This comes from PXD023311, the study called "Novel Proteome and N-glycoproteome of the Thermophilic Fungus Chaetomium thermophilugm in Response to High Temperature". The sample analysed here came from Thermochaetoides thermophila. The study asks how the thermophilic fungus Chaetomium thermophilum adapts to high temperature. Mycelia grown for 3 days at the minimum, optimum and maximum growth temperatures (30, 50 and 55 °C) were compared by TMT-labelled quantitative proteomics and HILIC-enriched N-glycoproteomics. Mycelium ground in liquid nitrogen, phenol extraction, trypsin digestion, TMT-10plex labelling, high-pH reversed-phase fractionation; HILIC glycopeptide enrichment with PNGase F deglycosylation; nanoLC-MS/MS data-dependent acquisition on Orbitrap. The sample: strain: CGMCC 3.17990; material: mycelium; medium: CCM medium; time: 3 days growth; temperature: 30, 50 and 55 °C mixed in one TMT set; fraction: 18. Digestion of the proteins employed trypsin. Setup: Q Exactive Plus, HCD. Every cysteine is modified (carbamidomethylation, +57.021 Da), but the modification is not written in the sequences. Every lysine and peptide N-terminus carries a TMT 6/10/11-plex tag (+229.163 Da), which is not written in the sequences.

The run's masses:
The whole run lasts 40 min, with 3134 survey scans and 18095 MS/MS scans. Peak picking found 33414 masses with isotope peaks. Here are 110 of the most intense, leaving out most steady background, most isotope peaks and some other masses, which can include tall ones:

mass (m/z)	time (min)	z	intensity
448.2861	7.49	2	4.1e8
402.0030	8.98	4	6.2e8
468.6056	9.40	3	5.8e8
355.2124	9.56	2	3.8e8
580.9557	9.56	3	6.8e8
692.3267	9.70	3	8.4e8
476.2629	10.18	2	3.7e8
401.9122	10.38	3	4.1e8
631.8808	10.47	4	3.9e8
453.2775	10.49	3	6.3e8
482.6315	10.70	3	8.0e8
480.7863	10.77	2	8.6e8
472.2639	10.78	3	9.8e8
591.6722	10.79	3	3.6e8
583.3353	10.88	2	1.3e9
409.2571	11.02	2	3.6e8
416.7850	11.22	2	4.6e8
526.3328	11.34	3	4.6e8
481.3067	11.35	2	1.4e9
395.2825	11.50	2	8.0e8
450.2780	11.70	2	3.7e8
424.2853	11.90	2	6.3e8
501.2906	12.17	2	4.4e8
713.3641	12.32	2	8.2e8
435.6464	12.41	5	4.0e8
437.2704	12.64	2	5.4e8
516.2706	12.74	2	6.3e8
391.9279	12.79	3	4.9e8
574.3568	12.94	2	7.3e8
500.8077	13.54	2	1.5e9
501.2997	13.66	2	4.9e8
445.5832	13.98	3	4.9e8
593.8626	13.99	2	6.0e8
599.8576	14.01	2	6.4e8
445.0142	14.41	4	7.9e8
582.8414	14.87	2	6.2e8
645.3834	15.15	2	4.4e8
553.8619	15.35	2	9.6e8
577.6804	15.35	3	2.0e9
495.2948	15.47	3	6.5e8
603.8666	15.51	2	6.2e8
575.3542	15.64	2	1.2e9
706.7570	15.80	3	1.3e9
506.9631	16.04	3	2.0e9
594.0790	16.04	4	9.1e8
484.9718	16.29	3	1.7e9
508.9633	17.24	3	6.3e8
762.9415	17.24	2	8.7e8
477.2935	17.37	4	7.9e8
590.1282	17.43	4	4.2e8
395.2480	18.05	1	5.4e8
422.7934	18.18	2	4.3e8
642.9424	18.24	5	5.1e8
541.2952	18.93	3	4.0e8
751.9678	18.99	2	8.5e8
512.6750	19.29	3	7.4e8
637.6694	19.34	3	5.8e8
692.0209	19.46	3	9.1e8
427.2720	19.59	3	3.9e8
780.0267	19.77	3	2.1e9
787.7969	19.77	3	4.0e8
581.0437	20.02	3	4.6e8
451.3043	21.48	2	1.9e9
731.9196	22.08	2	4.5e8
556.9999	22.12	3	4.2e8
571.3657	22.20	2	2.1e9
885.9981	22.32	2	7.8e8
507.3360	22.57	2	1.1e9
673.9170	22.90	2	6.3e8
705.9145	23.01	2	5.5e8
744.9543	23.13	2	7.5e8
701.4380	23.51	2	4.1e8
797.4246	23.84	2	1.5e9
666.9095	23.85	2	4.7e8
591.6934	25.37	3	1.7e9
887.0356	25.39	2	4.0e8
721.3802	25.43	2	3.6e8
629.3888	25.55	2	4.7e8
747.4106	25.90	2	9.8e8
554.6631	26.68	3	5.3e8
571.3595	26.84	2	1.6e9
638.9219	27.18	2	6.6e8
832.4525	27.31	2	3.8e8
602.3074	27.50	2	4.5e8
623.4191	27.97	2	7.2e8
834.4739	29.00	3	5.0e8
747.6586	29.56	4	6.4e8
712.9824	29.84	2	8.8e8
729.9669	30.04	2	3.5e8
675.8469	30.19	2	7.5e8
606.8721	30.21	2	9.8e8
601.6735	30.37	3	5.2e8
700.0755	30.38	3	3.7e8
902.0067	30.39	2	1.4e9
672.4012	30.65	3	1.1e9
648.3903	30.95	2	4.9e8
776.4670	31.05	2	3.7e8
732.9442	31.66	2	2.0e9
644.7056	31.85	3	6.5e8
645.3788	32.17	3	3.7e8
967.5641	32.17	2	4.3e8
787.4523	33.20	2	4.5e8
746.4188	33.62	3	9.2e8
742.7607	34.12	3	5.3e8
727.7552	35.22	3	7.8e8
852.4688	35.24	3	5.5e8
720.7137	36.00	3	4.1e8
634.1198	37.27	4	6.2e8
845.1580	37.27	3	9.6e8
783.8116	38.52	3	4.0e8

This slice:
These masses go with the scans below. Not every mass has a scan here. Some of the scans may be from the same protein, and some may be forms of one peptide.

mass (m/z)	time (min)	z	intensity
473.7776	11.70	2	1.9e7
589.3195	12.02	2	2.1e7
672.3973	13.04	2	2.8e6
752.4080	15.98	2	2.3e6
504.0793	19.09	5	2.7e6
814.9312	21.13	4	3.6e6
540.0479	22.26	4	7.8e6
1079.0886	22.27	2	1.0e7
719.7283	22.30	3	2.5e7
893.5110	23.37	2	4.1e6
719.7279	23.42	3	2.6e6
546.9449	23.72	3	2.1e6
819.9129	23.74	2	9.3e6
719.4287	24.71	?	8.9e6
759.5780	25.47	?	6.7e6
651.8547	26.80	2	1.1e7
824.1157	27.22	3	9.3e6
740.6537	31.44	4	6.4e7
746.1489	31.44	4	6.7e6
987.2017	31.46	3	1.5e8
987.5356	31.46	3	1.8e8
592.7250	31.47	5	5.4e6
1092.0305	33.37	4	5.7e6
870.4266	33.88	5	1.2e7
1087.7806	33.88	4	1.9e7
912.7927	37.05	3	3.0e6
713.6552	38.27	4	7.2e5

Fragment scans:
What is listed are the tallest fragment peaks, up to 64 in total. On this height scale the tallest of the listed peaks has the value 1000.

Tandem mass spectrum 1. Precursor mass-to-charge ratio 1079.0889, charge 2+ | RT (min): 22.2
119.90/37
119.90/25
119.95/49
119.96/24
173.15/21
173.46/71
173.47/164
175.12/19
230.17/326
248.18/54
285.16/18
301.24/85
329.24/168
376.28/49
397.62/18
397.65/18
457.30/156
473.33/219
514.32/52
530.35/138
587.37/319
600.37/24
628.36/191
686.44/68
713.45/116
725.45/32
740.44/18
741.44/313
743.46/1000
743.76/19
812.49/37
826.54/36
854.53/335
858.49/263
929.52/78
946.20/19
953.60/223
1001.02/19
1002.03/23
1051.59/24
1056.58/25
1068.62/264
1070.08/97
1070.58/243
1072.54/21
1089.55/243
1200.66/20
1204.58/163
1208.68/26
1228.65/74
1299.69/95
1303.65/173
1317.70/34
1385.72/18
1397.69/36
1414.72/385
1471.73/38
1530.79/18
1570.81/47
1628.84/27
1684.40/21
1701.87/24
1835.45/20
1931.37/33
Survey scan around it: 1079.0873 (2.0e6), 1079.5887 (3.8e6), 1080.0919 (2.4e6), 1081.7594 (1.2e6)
Annotated peaks: 376.28 [y1 +K] | 473.33 [y2 +P] | 530.35 [y3 +G] | 587.37 [y4 +G] | 686.44 [y5 +V] | 743.46 [y6 +G] | 858.49 [y7 +N[Deamidated]] | 929.52 [y8 +A] | 1089.55 [y9 +C] | 1204.58 [y10 +D] | 1303.65 [y11 +V] | 329.24 [b1 +V] | 457.30 [b2 +Q] | 514.32 [b3 +G] | 628.36 [b4 +N] | 741.44 [b5 +L] | 854.53 [b6 +I] | 953.60 [b7 +V] | 1068.62 [b8 +D] | 1228.65 [b9 +C] | 1299.69 [b10 +A] | 1414.72 [b11 +N[Deamidated]] | 1471.73 [b12 +G] | 1570.81 [b13 +V] | 1051.59 [b8-NH3] | 1397.69 [b11-NH3] | 301.24 [a1] | 600.37 [a4] | 713.45 [a5] | 826.54 [a6] | 1200.66 [a9] | 1070.08 [precursor-H2O^2] | 1070.58 [precursor-NH3^2] | 285.16 [int GNL] | 230.17 [intact tag]
Candidate sequences:
1) VQGNLIVDCAN[Deamidated]GVGGPK, 99%

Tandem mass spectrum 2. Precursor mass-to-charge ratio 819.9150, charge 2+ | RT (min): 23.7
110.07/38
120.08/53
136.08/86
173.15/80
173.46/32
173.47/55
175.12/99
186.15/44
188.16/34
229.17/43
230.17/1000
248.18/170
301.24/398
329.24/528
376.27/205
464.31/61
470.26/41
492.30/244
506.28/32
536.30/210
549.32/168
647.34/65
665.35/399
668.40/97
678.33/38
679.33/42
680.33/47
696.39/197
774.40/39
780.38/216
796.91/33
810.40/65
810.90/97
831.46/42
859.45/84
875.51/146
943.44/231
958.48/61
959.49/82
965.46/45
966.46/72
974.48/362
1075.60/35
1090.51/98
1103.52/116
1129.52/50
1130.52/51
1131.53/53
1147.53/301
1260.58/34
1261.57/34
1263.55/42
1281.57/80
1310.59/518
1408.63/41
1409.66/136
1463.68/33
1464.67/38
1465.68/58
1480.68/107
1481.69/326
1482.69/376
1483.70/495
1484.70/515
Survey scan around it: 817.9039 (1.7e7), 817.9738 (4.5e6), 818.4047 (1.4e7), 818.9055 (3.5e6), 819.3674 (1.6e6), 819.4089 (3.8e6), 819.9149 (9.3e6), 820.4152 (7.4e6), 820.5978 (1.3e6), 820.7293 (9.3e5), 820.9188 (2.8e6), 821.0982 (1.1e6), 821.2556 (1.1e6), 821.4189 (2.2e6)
Annotated peaks: 376.27 [y1 +K] | 536.30 [y2 +C] | 665.35 [y3 +E] | 780.38 [y4 +D] | 943.44 [y5 +Y] | 1090.51 [y6 +F] | 1147.53 [y7 +G] | 1310.59 [y8 +Y] | 329.24 [b1 +V] | 492.30 [b2 +Y] | 549.32 [b3 +G] | 696.39 [b4 +F] | 859.45 [b5 +Y] | 974.48 [b6 +D] | 1103.52 [b7 +E] | 1263.55 [b8 +C] | 647.34 [y3-H2O] | 1129.52 [y7-H2O] | 301.24 [a1] | 464.31 [a2] | 668.40 [a4] | 831.46 [a5] | 810.90 [precursor-H2O^2] | 120.08 [imm. F] | 136.08 [imm. Y] | 230.17 [intact tag] | 1130.52 [y7-H2O+i] | 1131.53 [y7-H2O+2i]
Candidate sequences:
1) VYGFYDECK, 99%

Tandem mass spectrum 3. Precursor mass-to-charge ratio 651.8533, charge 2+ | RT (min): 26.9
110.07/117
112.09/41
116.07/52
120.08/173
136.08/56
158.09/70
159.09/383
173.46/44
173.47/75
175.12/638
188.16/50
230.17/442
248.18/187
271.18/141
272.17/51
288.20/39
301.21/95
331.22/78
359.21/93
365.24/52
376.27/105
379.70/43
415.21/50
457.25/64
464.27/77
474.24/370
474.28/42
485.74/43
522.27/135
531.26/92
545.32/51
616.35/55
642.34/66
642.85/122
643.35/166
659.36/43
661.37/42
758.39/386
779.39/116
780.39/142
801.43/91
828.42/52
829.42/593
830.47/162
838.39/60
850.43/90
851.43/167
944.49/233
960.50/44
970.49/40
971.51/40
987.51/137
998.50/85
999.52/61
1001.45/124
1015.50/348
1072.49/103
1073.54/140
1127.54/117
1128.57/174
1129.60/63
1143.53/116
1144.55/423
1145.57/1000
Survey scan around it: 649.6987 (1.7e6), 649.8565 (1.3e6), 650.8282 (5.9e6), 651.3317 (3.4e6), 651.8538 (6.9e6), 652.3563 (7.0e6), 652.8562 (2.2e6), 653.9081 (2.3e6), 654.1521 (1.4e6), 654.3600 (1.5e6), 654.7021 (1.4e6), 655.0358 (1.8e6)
Annotated peaks: 175.12 [y1 +R] | 288.20 [y2 +L] | 474.28 [y3 +W] | 545.32 [y4 +A] | 944.49 [y8] | 359.21 [b1 +E] | 531.26 [b3 +GD] | 758.39 [b5 +AR] | 379.70 [b5^2] | 829.42 [b6 +A] | 415.21 [b6^2] | 1015.50 [b7 +W] | 1128.57 [b8 +L] | 158.09 [y1-NH3] | 271.18 [y2-NH3] | 457.25 [y3-NH3] | 998.50 [b7-NH3] | 331.22 [a1] | 801.43 [a6] | 987.51 [a7] | 642.85 [precursor-H2O^2] | 643.35 [precursor-NH3^2] | 112.09 [imm. R-NH3] | 159.09 [imm. W] | 230.17 [intact tag]
Candidate sequences:
1) EGDARAWLR, 25%

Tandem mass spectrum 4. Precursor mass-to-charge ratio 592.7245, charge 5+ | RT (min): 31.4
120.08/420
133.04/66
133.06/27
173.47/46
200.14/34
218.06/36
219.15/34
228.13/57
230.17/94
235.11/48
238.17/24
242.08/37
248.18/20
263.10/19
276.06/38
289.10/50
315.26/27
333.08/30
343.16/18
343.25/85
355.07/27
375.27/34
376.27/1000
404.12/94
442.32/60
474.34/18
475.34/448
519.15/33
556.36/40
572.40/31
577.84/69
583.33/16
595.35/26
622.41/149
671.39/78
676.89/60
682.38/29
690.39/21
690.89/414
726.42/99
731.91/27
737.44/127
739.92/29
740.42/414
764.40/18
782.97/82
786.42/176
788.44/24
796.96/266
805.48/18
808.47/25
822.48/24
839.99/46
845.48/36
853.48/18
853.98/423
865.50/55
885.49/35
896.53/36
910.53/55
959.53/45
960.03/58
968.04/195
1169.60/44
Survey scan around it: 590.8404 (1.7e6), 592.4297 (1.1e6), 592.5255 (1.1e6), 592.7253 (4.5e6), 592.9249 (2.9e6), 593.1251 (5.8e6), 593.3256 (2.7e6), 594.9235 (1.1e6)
Annotated peaks: 376.27 [y1 +K] | 475.34 [y2 +V] | 238.17 [y2^2] | 622.41 [y3 +F] | 737.44 [y4 +D] | 808.47 [y5 +A] | 865.50 [y6 +G] | 343.25 [b1 +I] | 442.32 [b2 +V] | 556.36 [b3 +N] | 671.39 [b4 +D] | 786.42 [b5 +D] | 885.49 [b6 +V] | 577.84 [b8^2 +LR] | 690.89 [b10^2 +PE] | 740.42 [b11^2 +V] | 796.96 [b12^2 +L] | 853.98 [b13^2 +N] | 910.53 [b14^2 +L] | 968.04 [b15^2 +D] | 1169.60 [b19^2] | 682.38 [b10-NH3^2] | 731.91 [b11-NH3^2] | 845.48 [b13-NH3^2] | 959.53 [b15-NH3^2] | 315.26 [a1] | 200.14 [int LN-CO] | 218.06 [int CG] | 228.13 [int LN] | 235.11 [int DF-CO] | 263.10 [int DF] | 276.06 [int DC] | 289.10 [int CGA] | 333.08 [int DCG] | 343.16 [int NLD] | 404.12 [int DCGA] | 120.08 [imm. F] | 133.04 [imm. C(cam)] | 230.17 [intact tag] | 960.03 [b15-NH3^2+i]
Candidate sequences:
1) IVNDDVLRPEVLNLDCGADFVK, 99%

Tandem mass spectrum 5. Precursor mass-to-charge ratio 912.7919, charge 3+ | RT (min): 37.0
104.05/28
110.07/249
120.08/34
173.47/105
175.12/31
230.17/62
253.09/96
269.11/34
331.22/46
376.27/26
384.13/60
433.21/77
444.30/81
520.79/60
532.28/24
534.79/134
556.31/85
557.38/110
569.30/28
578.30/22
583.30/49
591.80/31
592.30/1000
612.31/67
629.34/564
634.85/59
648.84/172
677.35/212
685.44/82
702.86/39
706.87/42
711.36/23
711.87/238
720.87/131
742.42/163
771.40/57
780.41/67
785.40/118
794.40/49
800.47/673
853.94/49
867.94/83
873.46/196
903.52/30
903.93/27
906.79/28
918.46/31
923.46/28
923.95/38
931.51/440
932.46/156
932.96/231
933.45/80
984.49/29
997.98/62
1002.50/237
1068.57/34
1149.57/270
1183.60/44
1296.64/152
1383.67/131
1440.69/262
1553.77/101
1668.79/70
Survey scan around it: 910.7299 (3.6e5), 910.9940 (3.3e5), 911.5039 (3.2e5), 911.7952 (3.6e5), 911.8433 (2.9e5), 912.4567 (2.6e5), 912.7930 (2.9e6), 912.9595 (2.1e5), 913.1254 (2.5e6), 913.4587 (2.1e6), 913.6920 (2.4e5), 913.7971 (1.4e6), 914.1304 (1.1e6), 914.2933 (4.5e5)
Annotated peaks: 175.12 [y1 +R] | 433.21 [y5] | 532.28 [y6 +V] | 629.34 [y7 +P] | 742.42 [y8 +L] | 873.46 [y9 +M] | 1002.50 [y10 +E] | 1149.57 [y11 +F] | 1296.64 [y12 +F] | 1383.67 [y13 +S] | 1440.69 [y14 +G] | 1553.77 [y15 +L] | 1668.79 [y16 +D] | 331.22 [b1 +T] | 444.30 [b2 +I] | 557.38 [b3 +L] | 685.44 [b4 +Q] | 800.47 [b5 +D] | 931.51 [b6 +M] | 1068.57 [b7 +H] | 534.79 [b7^2] | 1183.60 [b8 +D] | 592.30 [b8^2] | 648.84 [b9^2 +L] | 677.35 [b10^2 +G] | 720.87 [b11^2 +S] | 794.40 [b12^2 +F] | 867.94 [b13^2 +F] | 932.46 [b14^2 +E] | 997.98 [b15^2 +M] | 612.31 [y7-NH3] | 984.49 [y10-H2O] | 583.30 [b8-H2O^2] | 711.87 [b11-H2O^2] | 785.40 [b12-H2O^2] | 923.46 [b14-H2O^2] | 923.95 [b14-NH3^2] | 903.52 [a6] | 906.79 [precursor-H2O^3] | 253.09 [int HD] | 269.11 [int MH] | 384.13 [int DMH] | 104.05 [imm. M] | 110.07 [imm. H] | 120.08 [imm. F] | 230.17 [intact tag] | 932.96 [b14^2+i]
Candidate sequences:
1) TILQDMHDLGSFFEMLPVGGGSR, 99%

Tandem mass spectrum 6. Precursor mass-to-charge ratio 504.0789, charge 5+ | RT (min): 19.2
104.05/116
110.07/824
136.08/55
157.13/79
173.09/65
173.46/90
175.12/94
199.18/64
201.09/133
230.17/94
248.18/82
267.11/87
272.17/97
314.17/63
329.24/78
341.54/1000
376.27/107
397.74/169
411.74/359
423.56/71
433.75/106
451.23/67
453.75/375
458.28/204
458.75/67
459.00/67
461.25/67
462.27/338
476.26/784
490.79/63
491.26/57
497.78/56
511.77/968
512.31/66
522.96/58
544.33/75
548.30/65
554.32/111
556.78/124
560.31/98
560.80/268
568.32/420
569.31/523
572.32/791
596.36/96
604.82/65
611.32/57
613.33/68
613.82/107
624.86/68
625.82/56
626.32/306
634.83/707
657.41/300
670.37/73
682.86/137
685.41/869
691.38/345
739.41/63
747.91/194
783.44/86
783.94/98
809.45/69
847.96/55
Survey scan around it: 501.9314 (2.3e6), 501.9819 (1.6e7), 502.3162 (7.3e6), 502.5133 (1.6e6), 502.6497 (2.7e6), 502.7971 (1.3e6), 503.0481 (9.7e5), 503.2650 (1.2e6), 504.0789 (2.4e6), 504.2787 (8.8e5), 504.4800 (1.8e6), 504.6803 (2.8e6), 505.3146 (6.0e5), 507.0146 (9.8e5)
Annotated peaks: 175.12 [y1 +R] | 272.17 [y2 +P] | 596.36 [y5 +PAR] | 433.75 [y7^2 +NR] | 462.27 [y8^2 +G] | 341.54 [y9^3 +V] | 569.31 [y10^2 +D] | 634.83 [y11^2 +M] | 423.56 [y11^3] | 691.38 [y12^2 +I] | 461.25 [y12^3] | 747.91 [y13^2 +L] | 783.44 [y14^2 +A] | 847.96 [y15^2 +E] | 611.32 [y16^3 +H] | 329.24 [b1 +V] | 458.28 [b2 +E] | 572.32 [b3 +N] | 685.41 [b4 +L] | 411.74 [b5^2 +H] | 476.26 [b6^2 +E] | 511.77 [b7^2 +A] | 568.32 [b8^2 +L] | 624.86 [b9^2 +I] | 453.75 [y8-NH3^2] | 560.31 [y10-H2O^2] | 560.80 [y10-NH3^2] | 625.82 [y11-H2O^2] | 626.32 [y11-NH3^2] | 682.86 [y12-NH3^2] | 739.41 [y13-NH3^2] | 544.33 [a3] | 657.41 [a4] | 173.09 [int EA-CO] | 201.09 [int EA] | 267.11 [int HE] | 314.17 [int EAL] | 451.23 [int LHEA] | 104.05 [imm. M] | 110.07 [imm. H] | 230.17 [intact tag] | 783.94 [y14^2+i]
Candidate sequences:
1) VENLHEALIMDVGNRPARPR, 99%

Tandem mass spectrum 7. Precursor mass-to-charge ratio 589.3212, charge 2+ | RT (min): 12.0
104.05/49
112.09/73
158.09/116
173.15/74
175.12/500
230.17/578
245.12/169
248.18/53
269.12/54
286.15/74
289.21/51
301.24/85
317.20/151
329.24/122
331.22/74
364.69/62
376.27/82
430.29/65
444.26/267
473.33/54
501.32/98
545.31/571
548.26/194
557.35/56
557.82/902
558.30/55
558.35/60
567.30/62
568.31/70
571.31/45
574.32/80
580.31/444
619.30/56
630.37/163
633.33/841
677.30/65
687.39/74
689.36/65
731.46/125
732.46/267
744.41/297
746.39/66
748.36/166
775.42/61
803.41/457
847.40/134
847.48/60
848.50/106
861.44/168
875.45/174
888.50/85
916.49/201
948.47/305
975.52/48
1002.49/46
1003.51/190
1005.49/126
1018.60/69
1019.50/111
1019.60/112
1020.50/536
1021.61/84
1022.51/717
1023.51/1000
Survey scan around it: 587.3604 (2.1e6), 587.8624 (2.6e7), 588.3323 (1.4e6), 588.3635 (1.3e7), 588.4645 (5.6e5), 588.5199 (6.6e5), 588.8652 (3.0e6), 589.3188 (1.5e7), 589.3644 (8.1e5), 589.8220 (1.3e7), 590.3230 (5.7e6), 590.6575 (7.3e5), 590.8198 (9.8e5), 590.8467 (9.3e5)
Annotated peaks: 175.12 [y1 +R] | 633.33 [y7] | 748.36 [y8 +D] | 861.44 [y9 +I] | 317.20 [b1 +S] | 430.29 [b2 +I] | 545.31 [b3 +D] | 689.36 [b5 +GS] | 746.39 [b6 +G] | 803.41 [b7 +G] | 916.49 [b8 +L] | 158.09 [y1-NH3] | 245.12 [y2-NH3] | 558.30 [y6-H2O] | 289.21 [a1] | 775.42 [a7] | 888.50 [a8] | 580.31 [precursor-H2O^2] | 112.09 [imm. R-NH3] | 230.17 [intact tag]
Candidate sequences:
1) SIDGSGGLSR, 99%

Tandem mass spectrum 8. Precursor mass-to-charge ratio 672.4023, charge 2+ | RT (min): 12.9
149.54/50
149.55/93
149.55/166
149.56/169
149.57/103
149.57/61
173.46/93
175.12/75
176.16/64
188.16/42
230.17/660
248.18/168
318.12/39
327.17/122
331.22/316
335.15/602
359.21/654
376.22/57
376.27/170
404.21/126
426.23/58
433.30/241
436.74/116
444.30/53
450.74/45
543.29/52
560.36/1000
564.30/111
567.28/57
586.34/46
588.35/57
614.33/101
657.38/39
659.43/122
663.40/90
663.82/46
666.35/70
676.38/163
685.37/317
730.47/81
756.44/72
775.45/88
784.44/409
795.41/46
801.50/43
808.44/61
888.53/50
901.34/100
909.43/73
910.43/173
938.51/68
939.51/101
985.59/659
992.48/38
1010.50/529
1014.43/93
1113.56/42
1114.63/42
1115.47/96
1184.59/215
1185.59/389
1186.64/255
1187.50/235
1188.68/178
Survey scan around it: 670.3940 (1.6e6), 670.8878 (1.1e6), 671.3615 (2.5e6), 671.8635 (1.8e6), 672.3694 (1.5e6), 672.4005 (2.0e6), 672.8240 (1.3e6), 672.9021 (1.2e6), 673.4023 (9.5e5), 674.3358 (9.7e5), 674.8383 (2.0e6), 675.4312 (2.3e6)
Annotated peaks: 376.27 [y1 +K] | 560.36 [y3 +PS] | 659.43 [y4 +V] | 730.47 [y5 +A] | 801.50 [y6 +A] | 888.53 [y7 +S] | 985.59 [y8 +P] | 359.21 [b1 +E] | 543.29 [b3 +PS] | 614.33 [b4 +A] | 685.37 [b5 +A] | 784.44 [b6 +V] | 331.22 [a1] | 586.34 [a4] | 756.44 [a6] | 327.17 [int PSAA] | 426.23 [int PSAAV] | 230.17 [intact tag]
Candidate sequences:
1) EPSAAVPSK, 99%

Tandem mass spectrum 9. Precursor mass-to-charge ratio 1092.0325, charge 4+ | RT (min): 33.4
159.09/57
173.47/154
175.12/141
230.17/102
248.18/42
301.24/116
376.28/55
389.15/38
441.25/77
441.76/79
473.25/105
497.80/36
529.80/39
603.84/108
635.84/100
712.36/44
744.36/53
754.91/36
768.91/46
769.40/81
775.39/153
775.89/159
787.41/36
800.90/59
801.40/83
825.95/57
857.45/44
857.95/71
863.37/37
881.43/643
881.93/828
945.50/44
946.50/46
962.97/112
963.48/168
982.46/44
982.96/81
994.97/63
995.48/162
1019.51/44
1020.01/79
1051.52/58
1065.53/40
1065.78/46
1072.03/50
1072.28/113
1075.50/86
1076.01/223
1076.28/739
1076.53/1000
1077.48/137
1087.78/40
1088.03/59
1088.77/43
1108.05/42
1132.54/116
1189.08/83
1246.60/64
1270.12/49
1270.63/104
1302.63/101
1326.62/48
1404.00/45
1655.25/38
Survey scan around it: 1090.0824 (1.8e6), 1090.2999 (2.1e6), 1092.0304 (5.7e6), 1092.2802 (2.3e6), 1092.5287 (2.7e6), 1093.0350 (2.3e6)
Annotated peaks: 175.12 [y1 +R] | 863.37 [y7] | 775.39 [y11^2] | 881.43 [y13^2 +PD] | 982.46 [y15^2 +SD] | 1075.50 [y16^2 +W] | 945.50 [b6] | 473.25 [b6^2] | 529.80 [b7^2 +I] | 635.84 [b9^2 +PD] | 744.36 [b11^2 +CG] | 800.90 [b12^2 +L] | 857.45 [b13^2 +L] | 994.97 [b15^2 +CD] | 1051.52 [b16^2 +L] | 1108.05 [b17^2 +L] | 301.24 [a1] | 389.15 [int LCD] | 159.09 [imm. W] | 230.17 [intact tag] | 775.89 [y11^2+i] | 801.40 [b12^2+i] | 857.95 [b13^2+i] | 881.93 [y13^2+i] | 946.50 [b6+i] | 982.96 [y15^2+i] | 995.48 [b15^2+i] | 1076.01 [y16^2+i]
Candidate sequences:
1) VM[Oxidation]RPTDIPDCGLLCDLLWSDPDKDITGWSENDR as its M+1 isotope, 90%

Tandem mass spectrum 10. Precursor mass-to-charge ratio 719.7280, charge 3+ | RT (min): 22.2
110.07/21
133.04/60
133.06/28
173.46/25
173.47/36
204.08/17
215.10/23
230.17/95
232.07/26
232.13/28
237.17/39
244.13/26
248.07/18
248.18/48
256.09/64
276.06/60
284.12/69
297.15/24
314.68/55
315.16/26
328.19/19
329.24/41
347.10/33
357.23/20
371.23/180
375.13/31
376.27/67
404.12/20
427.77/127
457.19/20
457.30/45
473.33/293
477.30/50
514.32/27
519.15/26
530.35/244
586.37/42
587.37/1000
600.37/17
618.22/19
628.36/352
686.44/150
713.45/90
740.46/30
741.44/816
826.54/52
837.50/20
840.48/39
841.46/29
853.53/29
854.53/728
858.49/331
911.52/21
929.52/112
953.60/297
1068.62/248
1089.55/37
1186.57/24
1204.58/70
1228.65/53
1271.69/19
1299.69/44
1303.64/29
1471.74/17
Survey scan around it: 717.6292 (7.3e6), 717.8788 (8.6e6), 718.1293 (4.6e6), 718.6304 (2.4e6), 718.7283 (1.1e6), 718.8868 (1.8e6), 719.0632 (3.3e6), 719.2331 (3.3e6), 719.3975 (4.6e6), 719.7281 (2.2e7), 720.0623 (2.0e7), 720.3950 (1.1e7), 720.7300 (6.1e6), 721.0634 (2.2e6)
Same neutral mass as scan 1, at another charge and at about the same time. Shared peaks include that scan's y3, y4, y5, y7, y8, y9, y10 and y11.
Annotated peaks: 376.27 [y1 +K] | 473.33 [y2 +P] | 237.17 [y2^2] | 530.35 [y3 +G] | 587.37 [y4 +G] | 686.44 [y5 +V] | 858.49 [y7 +N[Deamidated]G] | 929.52 [y8 +A] | 1089.55 [y9 +C] | 1204.58 [y10 +D] | 1303.64 [y11 +V] | 329.24 [b1 +V] | 457.30 [b2 +Q] | 514.32 [b3 +G] | 628.36 [b4 +N] | 741.44 [b5 +L] | 854.53 [b6 +I] | 953.60 [b7 +V] | 1068.62 [b8 +D] | 1228.65 [b9 +C] | 1299.69 [b10 +A] | 1471.74 [b12 +N[Deamidated]G] | 841.46 [y7-NH3] | 1186.57 [y10-H2O] | 837.50 [b6-NH3] | 600.37 [a4] | 713.45 [a5] | 826.54 [a6] | 1271.69 [a10] | 204.08 [int CA-CO] | 215.10 [int VD] | 232.07 [int CA] | 248.07 [int DC-CO] | 276.06 [int DC] | 328.19 [int IVD] | 347.10 [int DCA] | 375.13 [int VDC] | 404.12 [int CAN[Deamidated]G] | 133.04 [imm. C(cam)] | 230.17 [intact tag]
Candidate sequences:
1) VQGNLIVDCAN[Deamidated]GVGGPK, 90%

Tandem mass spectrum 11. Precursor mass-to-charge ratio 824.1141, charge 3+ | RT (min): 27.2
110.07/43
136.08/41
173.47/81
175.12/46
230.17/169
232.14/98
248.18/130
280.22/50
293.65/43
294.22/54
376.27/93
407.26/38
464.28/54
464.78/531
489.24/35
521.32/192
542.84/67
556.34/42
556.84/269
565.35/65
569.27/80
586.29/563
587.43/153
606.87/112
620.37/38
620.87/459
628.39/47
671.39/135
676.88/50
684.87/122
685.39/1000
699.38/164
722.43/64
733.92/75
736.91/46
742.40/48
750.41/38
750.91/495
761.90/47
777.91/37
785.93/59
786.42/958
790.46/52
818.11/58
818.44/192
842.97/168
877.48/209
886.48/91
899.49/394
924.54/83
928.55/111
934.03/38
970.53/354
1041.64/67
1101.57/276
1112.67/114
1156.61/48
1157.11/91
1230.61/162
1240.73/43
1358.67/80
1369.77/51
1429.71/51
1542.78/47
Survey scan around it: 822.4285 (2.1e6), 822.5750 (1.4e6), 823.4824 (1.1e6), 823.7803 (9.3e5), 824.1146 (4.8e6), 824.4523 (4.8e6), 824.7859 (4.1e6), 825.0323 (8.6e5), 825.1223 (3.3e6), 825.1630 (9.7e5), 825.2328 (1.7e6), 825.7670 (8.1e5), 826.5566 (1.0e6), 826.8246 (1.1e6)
Annotated peaks: 175.12 [y1 +R] | 232.14 [y2 +G] | 489.24 [y5 +AGE] | 586.29 [y6 +P] | 293.65 [y6^2] | 699.38 [y7 +L] | 899.49 [y9 +LS] | 970.53 [y10 +A] | 1101.57 [y11 +M] | 1230.61 [y12 +E] | 1358.67 [y13 +Q] | 1429.71 [y14 +A] | 1542.78 [y15 +L] | 587.43 [b1 +K] | 294.22 [b1^2] | 407.26 [b3^2 +PE] | 928.55 [b4 +D] | 464.78 [b4^2] | 1041.64 [b5 +L] | 521.32 [b5^2] | 1112.67 [b6 +A] | 556.84 [b6^2] | 1240.73 [b7 +Q] | 620.87 [b7^2] | 1369.77 [b8 +E] | 685.39 [b8^2] | 750.91 [b9^2 +M] | 842.97 [b11^2 +AL] | 886.48 [b12^2 +S] | 569.27 [y6-NH3] | 676.88 [b8-NH3^2] | 742.40 [b9-NH3^2] | 777.91 [b10-NH3^2] | 877.48 [b12-H2O^2] | 934.03 [b13-H2O^2] | 818.11 [precursor-H2O^3] | 818.44 [precursor-NH3^3] | 230.17 [intact tag]
Candidate sequences:
1) KPEDLAQEMALSLPAGEGR, 99%

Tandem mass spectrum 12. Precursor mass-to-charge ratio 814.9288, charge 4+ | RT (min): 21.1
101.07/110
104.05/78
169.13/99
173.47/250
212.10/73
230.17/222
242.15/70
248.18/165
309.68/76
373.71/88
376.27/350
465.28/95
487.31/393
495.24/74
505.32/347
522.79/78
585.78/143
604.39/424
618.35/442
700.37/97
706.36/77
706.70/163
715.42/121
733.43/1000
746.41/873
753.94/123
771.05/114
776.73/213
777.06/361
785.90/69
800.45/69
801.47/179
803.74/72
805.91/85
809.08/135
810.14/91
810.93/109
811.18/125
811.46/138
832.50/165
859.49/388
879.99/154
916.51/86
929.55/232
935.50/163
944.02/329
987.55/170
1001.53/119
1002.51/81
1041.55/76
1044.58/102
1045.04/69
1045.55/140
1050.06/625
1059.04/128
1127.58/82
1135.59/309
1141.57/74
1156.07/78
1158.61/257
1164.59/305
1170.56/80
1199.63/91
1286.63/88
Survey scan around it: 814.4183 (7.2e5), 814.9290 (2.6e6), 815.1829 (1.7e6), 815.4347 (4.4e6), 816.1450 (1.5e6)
Annotated peaks: 376.27 [y1 +K] | 505.32 [y2 +E] | 604.39 [y3 +V] | 733.43 [y4 +E] | 832.50 [y5 +V] | 929.55 [y6 +P] | 465.28 [y6^2] | 753.94 [y11^2] | 811.46 [y12^2 +D] | 879.99 [y13^2 +H] | 944.02 [y14^2 +Q] | 1001.53 [y15^2 +D] | 1050.06 [y16^2 +P] | 700.37 [y16^3] | 1135.59 [y18^2 +GN] | 487.31 [b3 +SGL] | 618.35 [b4 +M] | 746.41 [b5 +Q] | 859.49 [b6 +L] | 987.55 [b7 +Q] | 1044.58 [b8 +G] | 1158.61 [b9 +N] | 1002.51 [b16^2] | 1059.04 [b17^2 +L] | 706.36 [b17^3] | 1164.59 [b19^2 +PN] | 776.73 [b19^3] | 809.08 [b20^3 +P] | 715.42 [y4-H2O] | 935.50 [y14-NH3^2] | 1041.55 [y16-NH3^2] | 1156.07 [b19-NH3^2] | 212.10 [int NP] | 242.15 [int QL] | 101.07 [imm. Q] | 104.05 [imm. M] | 230.17 [intact tag] | 706.70 [b17^3+i] | 777.06 [b19^3+i]
Candidate sequences:
1) SGLMQLQGNPDQHDRPLPNPVEVEK, 98%

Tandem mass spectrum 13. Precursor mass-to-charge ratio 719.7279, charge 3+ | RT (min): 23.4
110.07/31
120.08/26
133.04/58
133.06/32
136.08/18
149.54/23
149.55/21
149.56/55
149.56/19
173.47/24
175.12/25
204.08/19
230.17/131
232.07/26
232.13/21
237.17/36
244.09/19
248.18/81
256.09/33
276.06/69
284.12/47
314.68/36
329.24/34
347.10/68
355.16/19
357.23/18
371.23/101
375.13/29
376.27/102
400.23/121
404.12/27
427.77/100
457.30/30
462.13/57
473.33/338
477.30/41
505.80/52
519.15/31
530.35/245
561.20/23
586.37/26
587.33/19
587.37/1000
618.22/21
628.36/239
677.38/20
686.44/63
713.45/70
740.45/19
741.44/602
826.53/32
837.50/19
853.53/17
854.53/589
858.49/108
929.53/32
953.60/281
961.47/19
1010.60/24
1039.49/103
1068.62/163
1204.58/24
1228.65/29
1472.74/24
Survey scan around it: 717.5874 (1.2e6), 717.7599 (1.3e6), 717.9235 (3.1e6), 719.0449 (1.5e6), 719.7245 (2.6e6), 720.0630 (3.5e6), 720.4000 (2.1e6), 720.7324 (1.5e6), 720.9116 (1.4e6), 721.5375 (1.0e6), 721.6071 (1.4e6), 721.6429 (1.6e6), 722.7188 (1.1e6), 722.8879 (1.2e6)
Same precursor as scan 10. Shared peaks include scan 10's y2, y2^2, y3, y4, y5, y7, y8 and y10.
Annotated peaks: 376.27 [y1 +K] | 473.33 [y2 +P] | 237.17 [y2^2] | 530.35 [y3 +G] | 587.37 [y4 +G] | 686.44 [y5 +V] | 858.49 [y7 +N[Deamidated]G] | 929.53 [y8 +A] | 1204.58 [y10 +DC] | 329.24 [b1 +V] | 457.30 [b2 +Q] | 628.36 [b4 +GN] | 741.44 [b5 +L] | 854.53 [b6 +I] | 953.60 [b7 +V] | 1068.62 [b8 +D] | 1228.65 [b9 +C] | 837.50 [b6-NH3] | 713.45 [a5] | 826.53 [a6] | 204.08 [int CA-CO] | 232.07 [int CA] | 244.09 [int AN[Deamidated]G] | 276.06 [int DC] | 347.10 [int DCA] | 375.13 [int VDC] | 404.12 [int CAN[Deamidated]G] | 462.13 [int DCAN[Deamidated]] | 133.04 [imm. C(cam)] | 230.17 [intact tag]
Candidate sequences:
1) VQGNLIVDCAN[Deamidated]GVGGPK, 95%

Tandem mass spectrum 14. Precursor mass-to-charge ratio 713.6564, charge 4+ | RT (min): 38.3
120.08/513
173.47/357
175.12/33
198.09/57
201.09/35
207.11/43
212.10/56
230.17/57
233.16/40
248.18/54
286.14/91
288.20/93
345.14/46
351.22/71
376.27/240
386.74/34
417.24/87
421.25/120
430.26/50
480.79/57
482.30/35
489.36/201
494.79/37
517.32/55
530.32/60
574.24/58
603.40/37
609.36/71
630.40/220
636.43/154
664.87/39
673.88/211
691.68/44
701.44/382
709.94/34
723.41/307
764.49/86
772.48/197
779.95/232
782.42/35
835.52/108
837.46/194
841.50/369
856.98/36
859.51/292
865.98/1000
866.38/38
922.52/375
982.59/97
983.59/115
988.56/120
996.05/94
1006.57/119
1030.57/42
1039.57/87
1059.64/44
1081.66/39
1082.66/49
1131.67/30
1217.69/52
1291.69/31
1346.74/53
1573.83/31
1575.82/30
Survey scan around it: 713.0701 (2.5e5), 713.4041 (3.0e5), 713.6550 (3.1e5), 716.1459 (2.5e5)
Annotated peaks: 175.12 [y1 +R] | 288.20 [y2 +L] | 417.24 [y3 +E] | 1059.64 [y7] | 530.32 [y7^2] | 1217.69 [y9 +SA] | 609.36 [y9^2] | 1346.74 [y10 +E] | 673.88 [y10^2] | 723.41 [y11^2 +V] | 779.95 [y12^2 +L] | 837.46 [y13^2 +D] | 865.98 [y14^2 +G] | 922.52 [y15^2 +I] | 996.05 [y16^2 +F] | 1039.57 [y17^2 +S] | 517.32 [b3 +ISS] | 630.40 [b4 +L] | 701.44 [b5 +A] | 772.48 [b6 +A] | 859.51 [b7 +S] | 1006.57 [b8 +F] | 664.87 [y10-H2O^2] | 856.98 [y14-H2O^2] | 1030.57 [y17-H2O^2] | 841.50 [b7-H2O] | 988.56 [b8-H2O] | 286.14 [int IGD] | 345.14 [int ESAG] | 120.08 [imm. F] | 230.17 [intact tag]
Candidate sequences:
1) ISSLAASFIGDLVESAGLKDELR as its M+2 isotope, 99%

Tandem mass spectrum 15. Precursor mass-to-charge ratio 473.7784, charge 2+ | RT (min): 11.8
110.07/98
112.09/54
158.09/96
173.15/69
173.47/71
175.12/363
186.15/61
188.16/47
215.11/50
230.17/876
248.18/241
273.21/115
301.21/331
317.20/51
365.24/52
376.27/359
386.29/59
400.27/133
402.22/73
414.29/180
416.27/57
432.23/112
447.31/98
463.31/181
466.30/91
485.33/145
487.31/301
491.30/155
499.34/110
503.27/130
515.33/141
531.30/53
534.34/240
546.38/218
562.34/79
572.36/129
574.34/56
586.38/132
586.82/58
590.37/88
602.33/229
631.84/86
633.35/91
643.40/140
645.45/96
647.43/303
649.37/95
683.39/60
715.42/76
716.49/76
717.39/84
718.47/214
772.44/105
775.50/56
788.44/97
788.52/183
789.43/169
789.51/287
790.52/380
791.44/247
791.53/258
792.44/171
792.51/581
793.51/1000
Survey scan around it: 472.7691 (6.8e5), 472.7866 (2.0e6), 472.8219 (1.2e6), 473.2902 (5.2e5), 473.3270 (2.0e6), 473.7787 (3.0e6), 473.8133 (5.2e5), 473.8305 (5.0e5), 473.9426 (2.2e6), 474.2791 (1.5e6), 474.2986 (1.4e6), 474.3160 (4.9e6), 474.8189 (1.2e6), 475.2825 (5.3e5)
Annotated peaks: 175.12 [y1 +R] | 515.33 [y5] | 317.20 [b1 +S] | 432.23 [b2 +D] | 503.27 [b3 +A] | 602.33 [b4 +V] | 715.42 [b5 +L] | 772.44 [b6 +G] | 158.09 [y1-NH3] | 215.11 [y2-NH3] | 574.34 [a4] | 112.09 [imm. R-NH3] | 230.17 [intact tag]
Candidate sequences:
1) SDAVLGR, 90%

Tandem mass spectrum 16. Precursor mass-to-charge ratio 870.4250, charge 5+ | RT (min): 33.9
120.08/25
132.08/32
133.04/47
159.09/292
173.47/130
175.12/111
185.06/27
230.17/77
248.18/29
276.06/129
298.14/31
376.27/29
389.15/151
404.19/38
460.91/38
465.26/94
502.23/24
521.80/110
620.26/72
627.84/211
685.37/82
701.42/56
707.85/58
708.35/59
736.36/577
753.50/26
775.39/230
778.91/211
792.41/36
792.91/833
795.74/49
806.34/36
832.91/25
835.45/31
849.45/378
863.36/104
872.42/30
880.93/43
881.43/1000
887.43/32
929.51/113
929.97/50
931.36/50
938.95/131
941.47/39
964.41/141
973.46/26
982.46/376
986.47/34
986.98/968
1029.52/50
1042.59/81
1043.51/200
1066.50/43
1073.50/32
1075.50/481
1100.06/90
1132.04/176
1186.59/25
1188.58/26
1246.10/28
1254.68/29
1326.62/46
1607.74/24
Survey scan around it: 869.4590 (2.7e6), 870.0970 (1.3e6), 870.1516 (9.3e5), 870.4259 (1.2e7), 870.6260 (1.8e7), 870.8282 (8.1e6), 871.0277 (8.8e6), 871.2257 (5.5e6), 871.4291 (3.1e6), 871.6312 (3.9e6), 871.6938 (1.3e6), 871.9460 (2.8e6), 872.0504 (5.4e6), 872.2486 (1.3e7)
Annotated peaks: 175.12 [y1 +R] | 404.19 [y3 +ND] | 620.26 [y5 +SE] | 806.34 [y6 +W] | 863.36 [y7 +G] | 964.41 [y8 +T] | 775.39 [y11^2 +KDI] | 832.91 [y12^2 +D] | 881.43 [y13^2 +P] | 938.95 [y14^2 +D] | 982.46 [y15^2 +S] | 1075.50 [y16^2 +W] | 1132.04 [y17^2 +L] | 1188.58 [y18^2 +L] | 1246.10 [y19^2 +D] | 929.51 [b6] | 465.26 [b6^2] | 1042.59 [b7 +I] | 521.80 [b7^2] | 1254.68 [b9 +PD] | 627.84 [b9^2] | 707.85 [b10^2 +C] | 736.36 [b11^2 +G] | 792.91 [b12^2 +L] | 849.45 [b13^2 +L] | 986.98 [b15^2 +CD] | 1043.51 [b16^2 +L] | 1100.06 [b17^2 +L] | 872.42 [y13-H2O^2] | 973.46 [y15-H2O^2] | 1066.50 [y16-H2O^2] | 276.06 [int DC] | 389.15 [int LCD] | 502.23 [int LLCD] | 685.37 [int DPDK] | 133.04 [imm. C(cam)] | 159.09 [imm. W] | 230.17 [intact tag] | 708.35 [b10^2+i]
Candidate sequences:
1) VMRPTDIPDCGLLCDLLWSDPDKDITGWSENDR, 99%

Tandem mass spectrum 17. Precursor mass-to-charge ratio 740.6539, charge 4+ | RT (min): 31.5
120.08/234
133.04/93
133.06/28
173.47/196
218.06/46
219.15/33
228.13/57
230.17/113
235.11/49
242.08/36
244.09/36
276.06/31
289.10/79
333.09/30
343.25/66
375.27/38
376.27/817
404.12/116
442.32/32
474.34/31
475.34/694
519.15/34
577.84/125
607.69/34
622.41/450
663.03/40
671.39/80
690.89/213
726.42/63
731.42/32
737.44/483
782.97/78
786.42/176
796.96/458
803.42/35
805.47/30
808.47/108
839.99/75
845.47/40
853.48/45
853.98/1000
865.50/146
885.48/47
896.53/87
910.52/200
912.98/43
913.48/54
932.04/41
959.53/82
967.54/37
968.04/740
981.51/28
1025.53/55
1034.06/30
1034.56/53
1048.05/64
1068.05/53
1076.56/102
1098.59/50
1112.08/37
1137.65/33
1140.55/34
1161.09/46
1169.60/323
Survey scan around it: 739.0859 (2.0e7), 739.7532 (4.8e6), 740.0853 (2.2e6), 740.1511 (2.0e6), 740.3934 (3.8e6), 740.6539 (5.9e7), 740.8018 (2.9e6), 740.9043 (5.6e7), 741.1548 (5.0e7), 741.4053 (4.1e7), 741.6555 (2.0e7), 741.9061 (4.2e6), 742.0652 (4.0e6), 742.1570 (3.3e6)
The same neutral mass as scan 4, in a different charge state and at about the same time. Shared peaks include scan 4's b15^2, b19^2, y1, y2, y3, y4, y5 and y6.
Annotated peaks: 376.27 [y1 +K] | 475.34 [y2 +V] | 622.41 [y3 +F] | 737.44 [y4 +D] | 808.47 [y5 +A] | 865.50 [y6 +G] | 1025.53 [y7 +C] | 1140.55 [y8 +D] | 981.51 [y15^2] | 343.25 [b1 +I] | 442.32 [b2 +V] | 671.39 [b4 +ND] | 786.42 [b5 +D] | 885.48 [b6 +V] | 577.84 [b8^2 +LR] | 690.89 [b10^2 +PE] | 796.96 [b12^2 +VL] | 853.98 [b13^2 +N] | 910.52 [b14^2 +L] | 968.04 [b15^2 +D] | 1048.05 [b16^2 +C] | 1076.56 [b17^2 +G] | 1112.08 [b18^2 +A] | 1169.60 [b19^2 +D] | 1137.65 [b8-NH3] | 731.42 [b11-H2O^2] | 845.47 [b13-NH3^2] | 959.53 [b15-NH3^2] | 1068.05 [b17-NH3^2] | 1161.09 [b19-NH3^2] | 218.06 [int CG] | 228.13 [int LN] | 244.09 [int GAD] | 276.06 [int DC] | 289.10 [int CGA] | 333.09 [int DCG] | 404.12 [int DCGA] | 120.08 [imm. F] | 133.04 [imm. C(cam)] | 230.17 [intact tag]
Candidate sequences:
1) IVNDDVLRPEVLNLDCGADFVK, 99%

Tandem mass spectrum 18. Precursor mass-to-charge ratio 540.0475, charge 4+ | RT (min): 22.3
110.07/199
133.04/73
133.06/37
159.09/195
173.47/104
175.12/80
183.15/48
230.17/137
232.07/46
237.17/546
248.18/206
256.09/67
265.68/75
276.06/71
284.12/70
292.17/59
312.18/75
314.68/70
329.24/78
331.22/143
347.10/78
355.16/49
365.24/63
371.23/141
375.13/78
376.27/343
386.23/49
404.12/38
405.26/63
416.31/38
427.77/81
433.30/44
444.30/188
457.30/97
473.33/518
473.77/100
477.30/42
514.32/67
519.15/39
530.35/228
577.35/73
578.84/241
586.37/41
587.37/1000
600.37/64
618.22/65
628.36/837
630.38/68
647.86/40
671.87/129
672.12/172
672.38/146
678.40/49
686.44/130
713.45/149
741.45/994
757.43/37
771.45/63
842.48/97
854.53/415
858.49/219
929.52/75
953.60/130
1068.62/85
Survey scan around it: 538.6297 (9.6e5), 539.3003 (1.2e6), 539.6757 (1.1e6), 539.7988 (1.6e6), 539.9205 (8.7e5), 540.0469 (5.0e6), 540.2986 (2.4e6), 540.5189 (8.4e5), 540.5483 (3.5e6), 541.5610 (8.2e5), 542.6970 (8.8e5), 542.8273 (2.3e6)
Same neutral mass as scan 13, at another charge. The peaks in common include that scan's y1, y2, y2^2, y3, y4, y5, y7 and y8.
Annotated peaks: 376.27 [y1 +K] | 473.33 [y2 +P] | 237.17 [y2^2] | 530.35 [y3 +G] | 265.68 [y3^2] | 587.37 [y4 +G] | 686.44 [y5 +V] | 858.49 [y7 +N[Deamidated]G] | 929.52 [y8 +A] | 329.24 [b1 +V] | 457.30 [b2 +Q] | 514.32 [b3 +G] | 628.36 [b4 +N] | 741.45 [b5 +L] | 854.53 [b6 +I] | 953.60 [b7 +V] | 1068.62 [b8 +D] | 600.37 [a4] | 713.45 [a5] | 232.07 [int CA] | 276.06 [int DC] | 347.10 [int DCA] | 375.13 [int VDC] | 404.12 [int CAN[Deamidated]G] | 133.04 [imm. C(cam)] | 230.17 [intact tag]
Candidate sequences:
1) VQGNLIVDCAN[Deamidated]GVGGPK, 90%

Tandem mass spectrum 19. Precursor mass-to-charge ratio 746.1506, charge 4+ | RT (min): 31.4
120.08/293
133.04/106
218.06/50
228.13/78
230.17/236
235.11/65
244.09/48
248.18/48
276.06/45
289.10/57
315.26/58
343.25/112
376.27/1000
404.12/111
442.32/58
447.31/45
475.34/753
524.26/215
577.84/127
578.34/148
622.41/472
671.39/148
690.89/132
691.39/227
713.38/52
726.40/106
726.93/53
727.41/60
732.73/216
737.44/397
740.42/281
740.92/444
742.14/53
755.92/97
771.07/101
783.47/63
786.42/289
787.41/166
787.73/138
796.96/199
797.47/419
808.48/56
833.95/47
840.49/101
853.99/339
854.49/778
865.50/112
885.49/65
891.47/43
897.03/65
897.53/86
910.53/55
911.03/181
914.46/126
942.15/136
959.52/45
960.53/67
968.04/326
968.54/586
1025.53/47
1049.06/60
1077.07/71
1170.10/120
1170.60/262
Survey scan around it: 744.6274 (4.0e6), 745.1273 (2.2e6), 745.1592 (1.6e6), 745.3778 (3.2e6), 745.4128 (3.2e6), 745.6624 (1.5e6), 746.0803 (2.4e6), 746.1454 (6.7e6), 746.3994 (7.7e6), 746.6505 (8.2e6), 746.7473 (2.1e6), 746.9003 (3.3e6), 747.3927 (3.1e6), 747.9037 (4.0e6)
Compared with scan 17, the neutral mass is about 21.99 Da heavier. Recurring here: that scan's b14^2, y1, y2, y3, y4, y5, y6 and y7.
Annotated peaks: 376.27 [y1 +K] | 475.34 [y2 +V] | 622.41 [y3 +F] | 737.44 [y4 +D] | 808.48 [y5 +A] | 865.50 [y6 +G] | 1025.53 [y7 +C] | 914.46 [y14^2] | 1049.06 [y16^2 +LR] | 732.73 [y17^3 +V] | 771.07 [y18^3 +D] | 343.25 [b1 +I] | 442.32 [b2 +V] | 671.39 [b4 +ND] | 786.42 [b5 +D] | 885.49 [b6 +V] | 577.84 [b8^2 +LR] | 690.89 [b10^2 +PE] | 740.42 [b11^2 +V] | 796.96 [b12^2 +L] | 853.99 [b13^2 +N] | 910.53 [b14^2 +L] | 315.26 [a1] | 218.06 [int CG] | 228.13 [int LN] | 244.09 [int GAD] | 289.10 [int CGA] | 404.12 [int CGAD] | 120.08 [imm. F] | 133.04 [imm. C(cam)] | 230.17 [intact tag] | 578.34 [b8^2+i] | 740.92 [b11^2+i]
Candidate sequences:
1) IVNDDVLRPEVLNLDCGADFVK and a sodium ion in place of a proton (+21.982 Da), position not fixed by the fragments, 90%

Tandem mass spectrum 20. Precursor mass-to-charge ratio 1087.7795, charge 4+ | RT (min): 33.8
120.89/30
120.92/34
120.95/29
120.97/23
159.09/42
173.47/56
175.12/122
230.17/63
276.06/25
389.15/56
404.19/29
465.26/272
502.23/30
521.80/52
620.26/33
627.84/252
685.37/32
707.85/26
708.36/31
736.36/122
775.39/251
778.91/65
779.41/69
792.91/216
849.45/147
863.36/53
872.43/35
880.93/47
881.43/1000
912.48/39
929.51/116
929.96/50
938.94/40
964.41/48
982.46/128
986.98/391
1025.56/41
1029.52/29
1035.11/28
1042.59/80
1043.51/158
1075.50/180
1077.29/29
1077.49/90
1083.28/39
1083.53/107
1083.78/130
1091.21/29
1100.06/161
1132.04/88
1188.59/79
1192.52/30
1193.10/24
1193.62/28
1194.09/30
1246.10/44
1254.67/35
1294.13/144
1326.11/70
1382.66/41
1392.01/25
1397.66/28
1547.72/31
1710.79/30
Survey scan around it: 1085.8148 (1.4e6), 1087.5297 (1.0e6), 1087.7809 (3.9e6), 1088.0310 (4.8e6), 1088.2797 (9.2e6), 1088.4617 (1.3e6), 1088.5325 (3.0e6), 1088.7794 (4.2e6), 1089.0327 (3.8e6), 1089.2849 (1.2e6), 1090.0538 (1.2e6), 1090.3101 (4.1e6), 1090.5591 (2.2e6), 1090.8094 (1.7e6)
Same neutral mass as scan 16, in a different charge state and at about the same time. The peaks in common include scan 16's y11^2, y13^2, y14^2, y15^2, y16^2, y17^2, y18^2 and y19^2.
Annotated peaks: 175.12 [y1 +R] | 404.19 [y3 +ND] | 620.26 [y5 +SE] | 863.36 [y7 +GW] | 964.41 [y8 +T] | 1077.49 [y9 +I] | 1192.52 [y10 +D] | 775.39 [y11^2 +K] | 881.43 [y13^2 +PD] | 938.94 [y14^2 +D] | 982.46 [y15^2 +S] | 1075.50 [y16^2 +W] | 1132.04 [y17^2 +L] | 1188.59 [y18^2 +L] | 1246.10 [y19^2 +D] | 1326.11 [y20^2 +C] | 1382.66 [y21^2 +L] | 1547.72 [y24^2 +CGL] | 929.51 [b6] | 465.26 [b6^2] | 1042.59 [b7 +I] | 521.80 [b7^2] | 1254.67 [b9 +PD] | 627.84 [b9^2] | 707.85 [b10^2 +C] | 736.36 [b11^2 +G] | 792.91 [b12^2 +L] | 849.45 [b13^2 +L] | 986.98 [b15^2 +CD] | 1100.06 [b17^2 +LL] | 1193.10 [b18^2 +W] | 1294.13 [b20^2 +SD] | 1091.21 [b24^3] | 1392.01 [b32^3] | 872.43 [y13-H2O^2] | 912.48 [b6-NH3] | 1025.56 [b7-NH3] | 1083.28 [precursor-H2O^4] | 1083.53 [precursor-NH3^4] | 276.06 [int DC] | 389.15 [int LCD] | 502.23 [int LLCD] | 685.37 [int DPDK] | 159.09 [imm. W] | 230.17 [intact tag] | 708.36 [b10^2+i] | 1083.78 [precursor-NH3^4+i]
Candidate sequences:
1) VMRPTDIPDCGLLCDLLWSDPDKDITGWSENDR, 99%

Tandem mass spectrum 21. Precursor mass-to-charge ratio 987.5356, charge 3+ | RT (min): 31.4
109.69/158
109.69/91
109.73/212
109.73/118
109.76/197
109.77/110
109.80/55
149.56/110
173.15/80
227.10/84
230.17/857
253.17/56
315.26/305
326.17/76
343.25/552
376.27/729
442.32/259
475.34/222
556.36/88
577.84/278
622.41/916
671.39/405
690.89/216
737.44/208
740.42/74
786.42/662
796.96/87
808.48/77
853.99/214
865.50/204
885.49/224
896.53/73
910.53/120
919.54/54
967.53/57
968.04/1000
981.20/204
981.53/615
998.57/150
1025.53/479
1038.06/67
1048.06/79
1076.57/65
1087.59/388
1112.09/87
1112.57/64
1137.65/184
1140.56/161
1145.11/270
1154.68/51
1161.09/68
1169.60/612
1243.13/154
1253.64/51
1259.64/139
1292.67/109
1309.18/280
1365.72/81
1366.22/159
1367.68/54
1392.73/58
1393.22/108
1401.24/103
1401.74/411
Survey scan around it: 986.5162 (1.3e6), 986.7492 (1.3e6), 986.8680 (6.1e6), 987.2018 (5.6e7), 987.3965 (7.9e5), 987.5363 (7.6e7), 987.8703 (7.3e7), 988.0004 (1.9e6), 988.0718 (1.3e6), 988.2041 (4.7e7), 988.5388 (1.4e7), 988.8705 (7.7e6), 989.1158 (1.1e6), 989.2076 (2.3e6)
Annotated peaks: 376.27 [y1 +K] | 475.34 [y2 +V] | 622.41 [y3 +F] | 737.44 [y4 +D] | 808.48 [y5 +A] | 865.50 [y6 +G] | 1025.53 [y7 +C] | 1140.56 [y8 +D] | 1253.64 [y9 +L] | 1367.68 [y10 +N] | 1038.06 [y16^2] | 1087.59 [y17^2 +V] | 1145.11 [y18^2 +D] | 1259.64 [y20^2 +ND] | 1309.18 [y21^2 +V] | 343.25 [b1 +I] | 442.32 [b2 +V] | 556.36 [b3 +N] | 671.39 [b4 +D] | 786.42 [b5 +D] | 885.49 [b6 +V] | 998.57 [b7 +L] | 1154.68 [b8 +R] | 577.84 [b8^2] | 690.89 [b10^2 +PE] | 740.42 [b11^2 +V] | 796.96 [b12^2 +L] | 853.99 [b13^2 +N] | 910.53 [b14^2 +L] | 968.04 [b15^2 +D] | 1048.06 [b16^2 +C] | 1076.57 [b17^2 +G] | 1112.09 [b18^2 +A] | 1169.60 [b19^2 +D] | 1243.13 [b20^2 +F] | 1292.67 [b21^2 +V] | 1137.65 [b8-NH3] | 1161.09 [b19-NH3^2] | 315.26 [a1] | 981.20 [precursor-H2O^3] | 227.10 [int PE] | 326.17 [int PEV] | 230.17 [intact tag] | 981.53 [precursor-H2O^3+i]
Candidate sequences:
1) IVNDDVLRPEVLNLDCGADFVK as its M+1 isotope, 99%

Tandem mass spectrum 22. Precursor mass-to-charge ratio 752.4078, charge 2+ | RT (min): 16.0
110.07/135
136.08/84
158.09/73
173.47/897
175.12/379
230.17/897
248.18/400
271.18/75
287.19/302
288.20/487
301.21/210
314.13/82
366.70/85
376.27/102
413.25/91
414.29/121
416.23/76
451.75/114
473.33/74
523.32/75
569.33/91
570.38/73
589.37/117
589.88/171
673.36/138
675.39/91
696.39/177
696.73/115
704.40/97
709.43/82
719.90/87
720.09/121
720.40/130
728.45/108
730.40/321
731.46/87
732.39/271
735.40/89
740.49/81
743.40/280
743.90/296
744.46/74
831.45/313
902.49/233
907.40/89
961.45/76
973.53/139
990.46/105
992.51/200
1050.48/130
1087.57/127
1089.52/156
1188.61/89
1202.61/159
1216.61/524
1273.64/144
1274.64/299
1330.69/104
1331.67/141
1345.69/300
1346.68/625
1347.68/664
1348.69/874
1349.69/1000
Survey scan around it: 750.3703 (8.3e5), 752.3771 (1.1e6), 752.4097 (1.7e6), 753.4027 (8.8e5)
Annotated peaks: 175.12 [y1 +R] | 288.20 [y2 +I] | 673.36 [y6] | 992.51 [y9 +GYV] | 287.19 [b1 +G] | 569.33 [b4 +PQG] | 732.39 [b5 +Y] | 831.45 [b6 +V] | 902.49 [b7 +A] | 973.53 [b8 +A] | 1087.57 [b9 +N] | 1216.61 [b10 +E] | 158.09 [y1-NH3] | 271.18 [y2-NH3] | 704.40 [a5] | 743.40 [precursor-H2O^2] | 743.90 [precursor-NH3^2] | 136.08 [imm. Y] | 230.17 [intact tag]
Candidate sequences:
1) GPQGYVAANEIR, 99%

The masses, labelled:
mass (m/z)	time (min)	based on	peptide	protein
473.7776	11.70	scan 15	SDAVLGR	Vacuolar protein sorting-associated protein 17 (G0S876)
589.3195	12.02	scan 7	SIDGSGGLSR	Vacuolar protein sorting-associated protein 17 (G0S876)
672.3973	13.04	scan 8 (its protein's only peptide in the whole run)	EPSAAVPSK	Trehalose-6-phosphate synthase-like protein (G0SBC0) (rests on one peptide)
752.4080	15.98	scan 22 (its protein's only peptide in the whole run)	GPQGYVAANEIR	phosphoinositide 5-phosphatase (G0SBM9) (rests on one peptide)
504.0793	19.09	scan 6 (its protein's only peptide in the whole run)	VENLHEALIMDVGNRPARPR	UAS domain-containing protein (G0S0Y2) (rests on one peptide)
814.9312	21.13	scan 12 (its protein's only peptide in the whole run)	SGLMQLQGNPDQHDRPLPNPVEVEK	uS12 prolyl 3,4-dihydroxylase (G0RZI8) (rests on one peptide)
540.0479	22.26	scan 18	VQGNLIVDCAN[Deamidated]GVGGPK	Phosphoacetylglucosamine mutase (G0SDR9)
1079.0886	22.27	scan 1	VQGNLIVDCAN[Deamidated]GVGGPK	Phosphoacetylglucosamine mutase (G0SDR9)
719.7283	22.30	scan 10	VQGNLIVDCAN[Deamidated]GVGGPK	Phosphoacetylglucosamine mutase (G0SDR9)
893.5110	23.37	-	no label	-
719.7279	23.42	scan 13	VQGNLIVDCAN[Deamidated]GVGGPK	Phosphoacetylglucosamine mutase (G0SDR9)
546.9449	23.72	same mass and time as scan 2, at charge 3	VYGFYDECK	a variant or close relative of Serine/threonine-protein phosphatase (G0SHA9)
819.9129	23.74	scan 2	VYGFYDECK	a variant or close relative of Serine/threonine-protein phosphatase (G0SHA9)
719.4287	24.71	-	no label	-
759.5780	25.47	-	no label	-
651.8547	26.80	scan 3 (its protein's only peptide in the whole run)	EGDARAWLR (only a guess)	Putative ubiquitin-protein (G0SHP6), if the peptide is right (rests on one peptide)
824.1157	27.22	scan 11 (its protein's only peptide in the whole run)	KPEDLAQEMALSLPAGEGR	Glutamate decarboxylase-like protein (G0S2G7) (rests on one peptide)
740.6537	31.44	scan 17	IVNDDVLRPEVLNLDCGADFVK	Phosphoacetylglucosamine mutase (G0SDR9)
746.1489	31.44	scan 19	IVNDDVLRPEVLNLDCGADFVK and a sodium ion in place of a proton (+21.982 Da), position not fixed by the fragments	Phosphoacetylglucosamine mutase (G0SDR9)
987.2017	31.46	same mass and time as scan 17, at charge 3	IVNDDVLRPEVLNLDCGADFVK	Phosphoacetylglucosamine mutase (G0SDR9)
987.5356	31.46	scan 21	IVNDDVLRPEVLNLDCGADFVK as its M+1 isotope	Phosphoacetylglucosamine mutase (G0SDR9)
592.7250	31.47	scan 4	IVNDDVLRPEVLNLDCGADFVK	Phosphoacetylglucosamine mutase (G0SDR9)
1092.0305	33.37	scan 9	VM[Oxidation]RPTDIPDCGLLCDLLWSDPDKDITGWSENDR as its M+1 isotope	Serine/threonine-protein phosphatase (G0SHA9)
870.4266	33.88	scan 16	VMRPTDIPDCGLLCDLLWSDPDKDITGWSENDR	Serine/threonine-protein phosphatase (G0SHA9)
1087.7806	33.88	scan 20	VMRPTDIPDCGLLCDLLWSDPDKDITGWSENDR	Serine/threonine-protein phosphatase (G0SHA9)
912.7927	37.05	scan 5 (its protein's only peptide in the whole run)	TILQDMHDLGSFFEMLPVGGGSR	Translin-like protein (G0SAU2) (rests on one peptide)
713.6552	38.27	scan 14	ISSLAASFIGDLVESAGLKDELR as its M+2 isotope	Phosphoacetylglucosamine mutase (G0SDR9)

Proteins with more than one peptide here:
- Scans 1, 4, 10, 13, 14, 17, 18, 19 and 21: 3 peptides of Phosphoacetylglucosamine mutase (CTHT_0052760, G0SDR9, Chaetomium thermophilum). These scans cover residues 210-226, 245-266 and 312-334 of its 618 residues.
- Scans 2, 9, 16 and 20: 2 peptides of Serine/threonine-protein phosphatase (CTHT_0069360, G0SHA9, Chaetomium thermophilum) or of its close relatives.
- Scans 7 and 15: 2 peptides of Vacuolar protein sorting-associated protein 17 (CTHT_0037840, G0S876, Chaetomium thermophilum). These scans cover residues 521-530 and 563-569 of its 643 residues.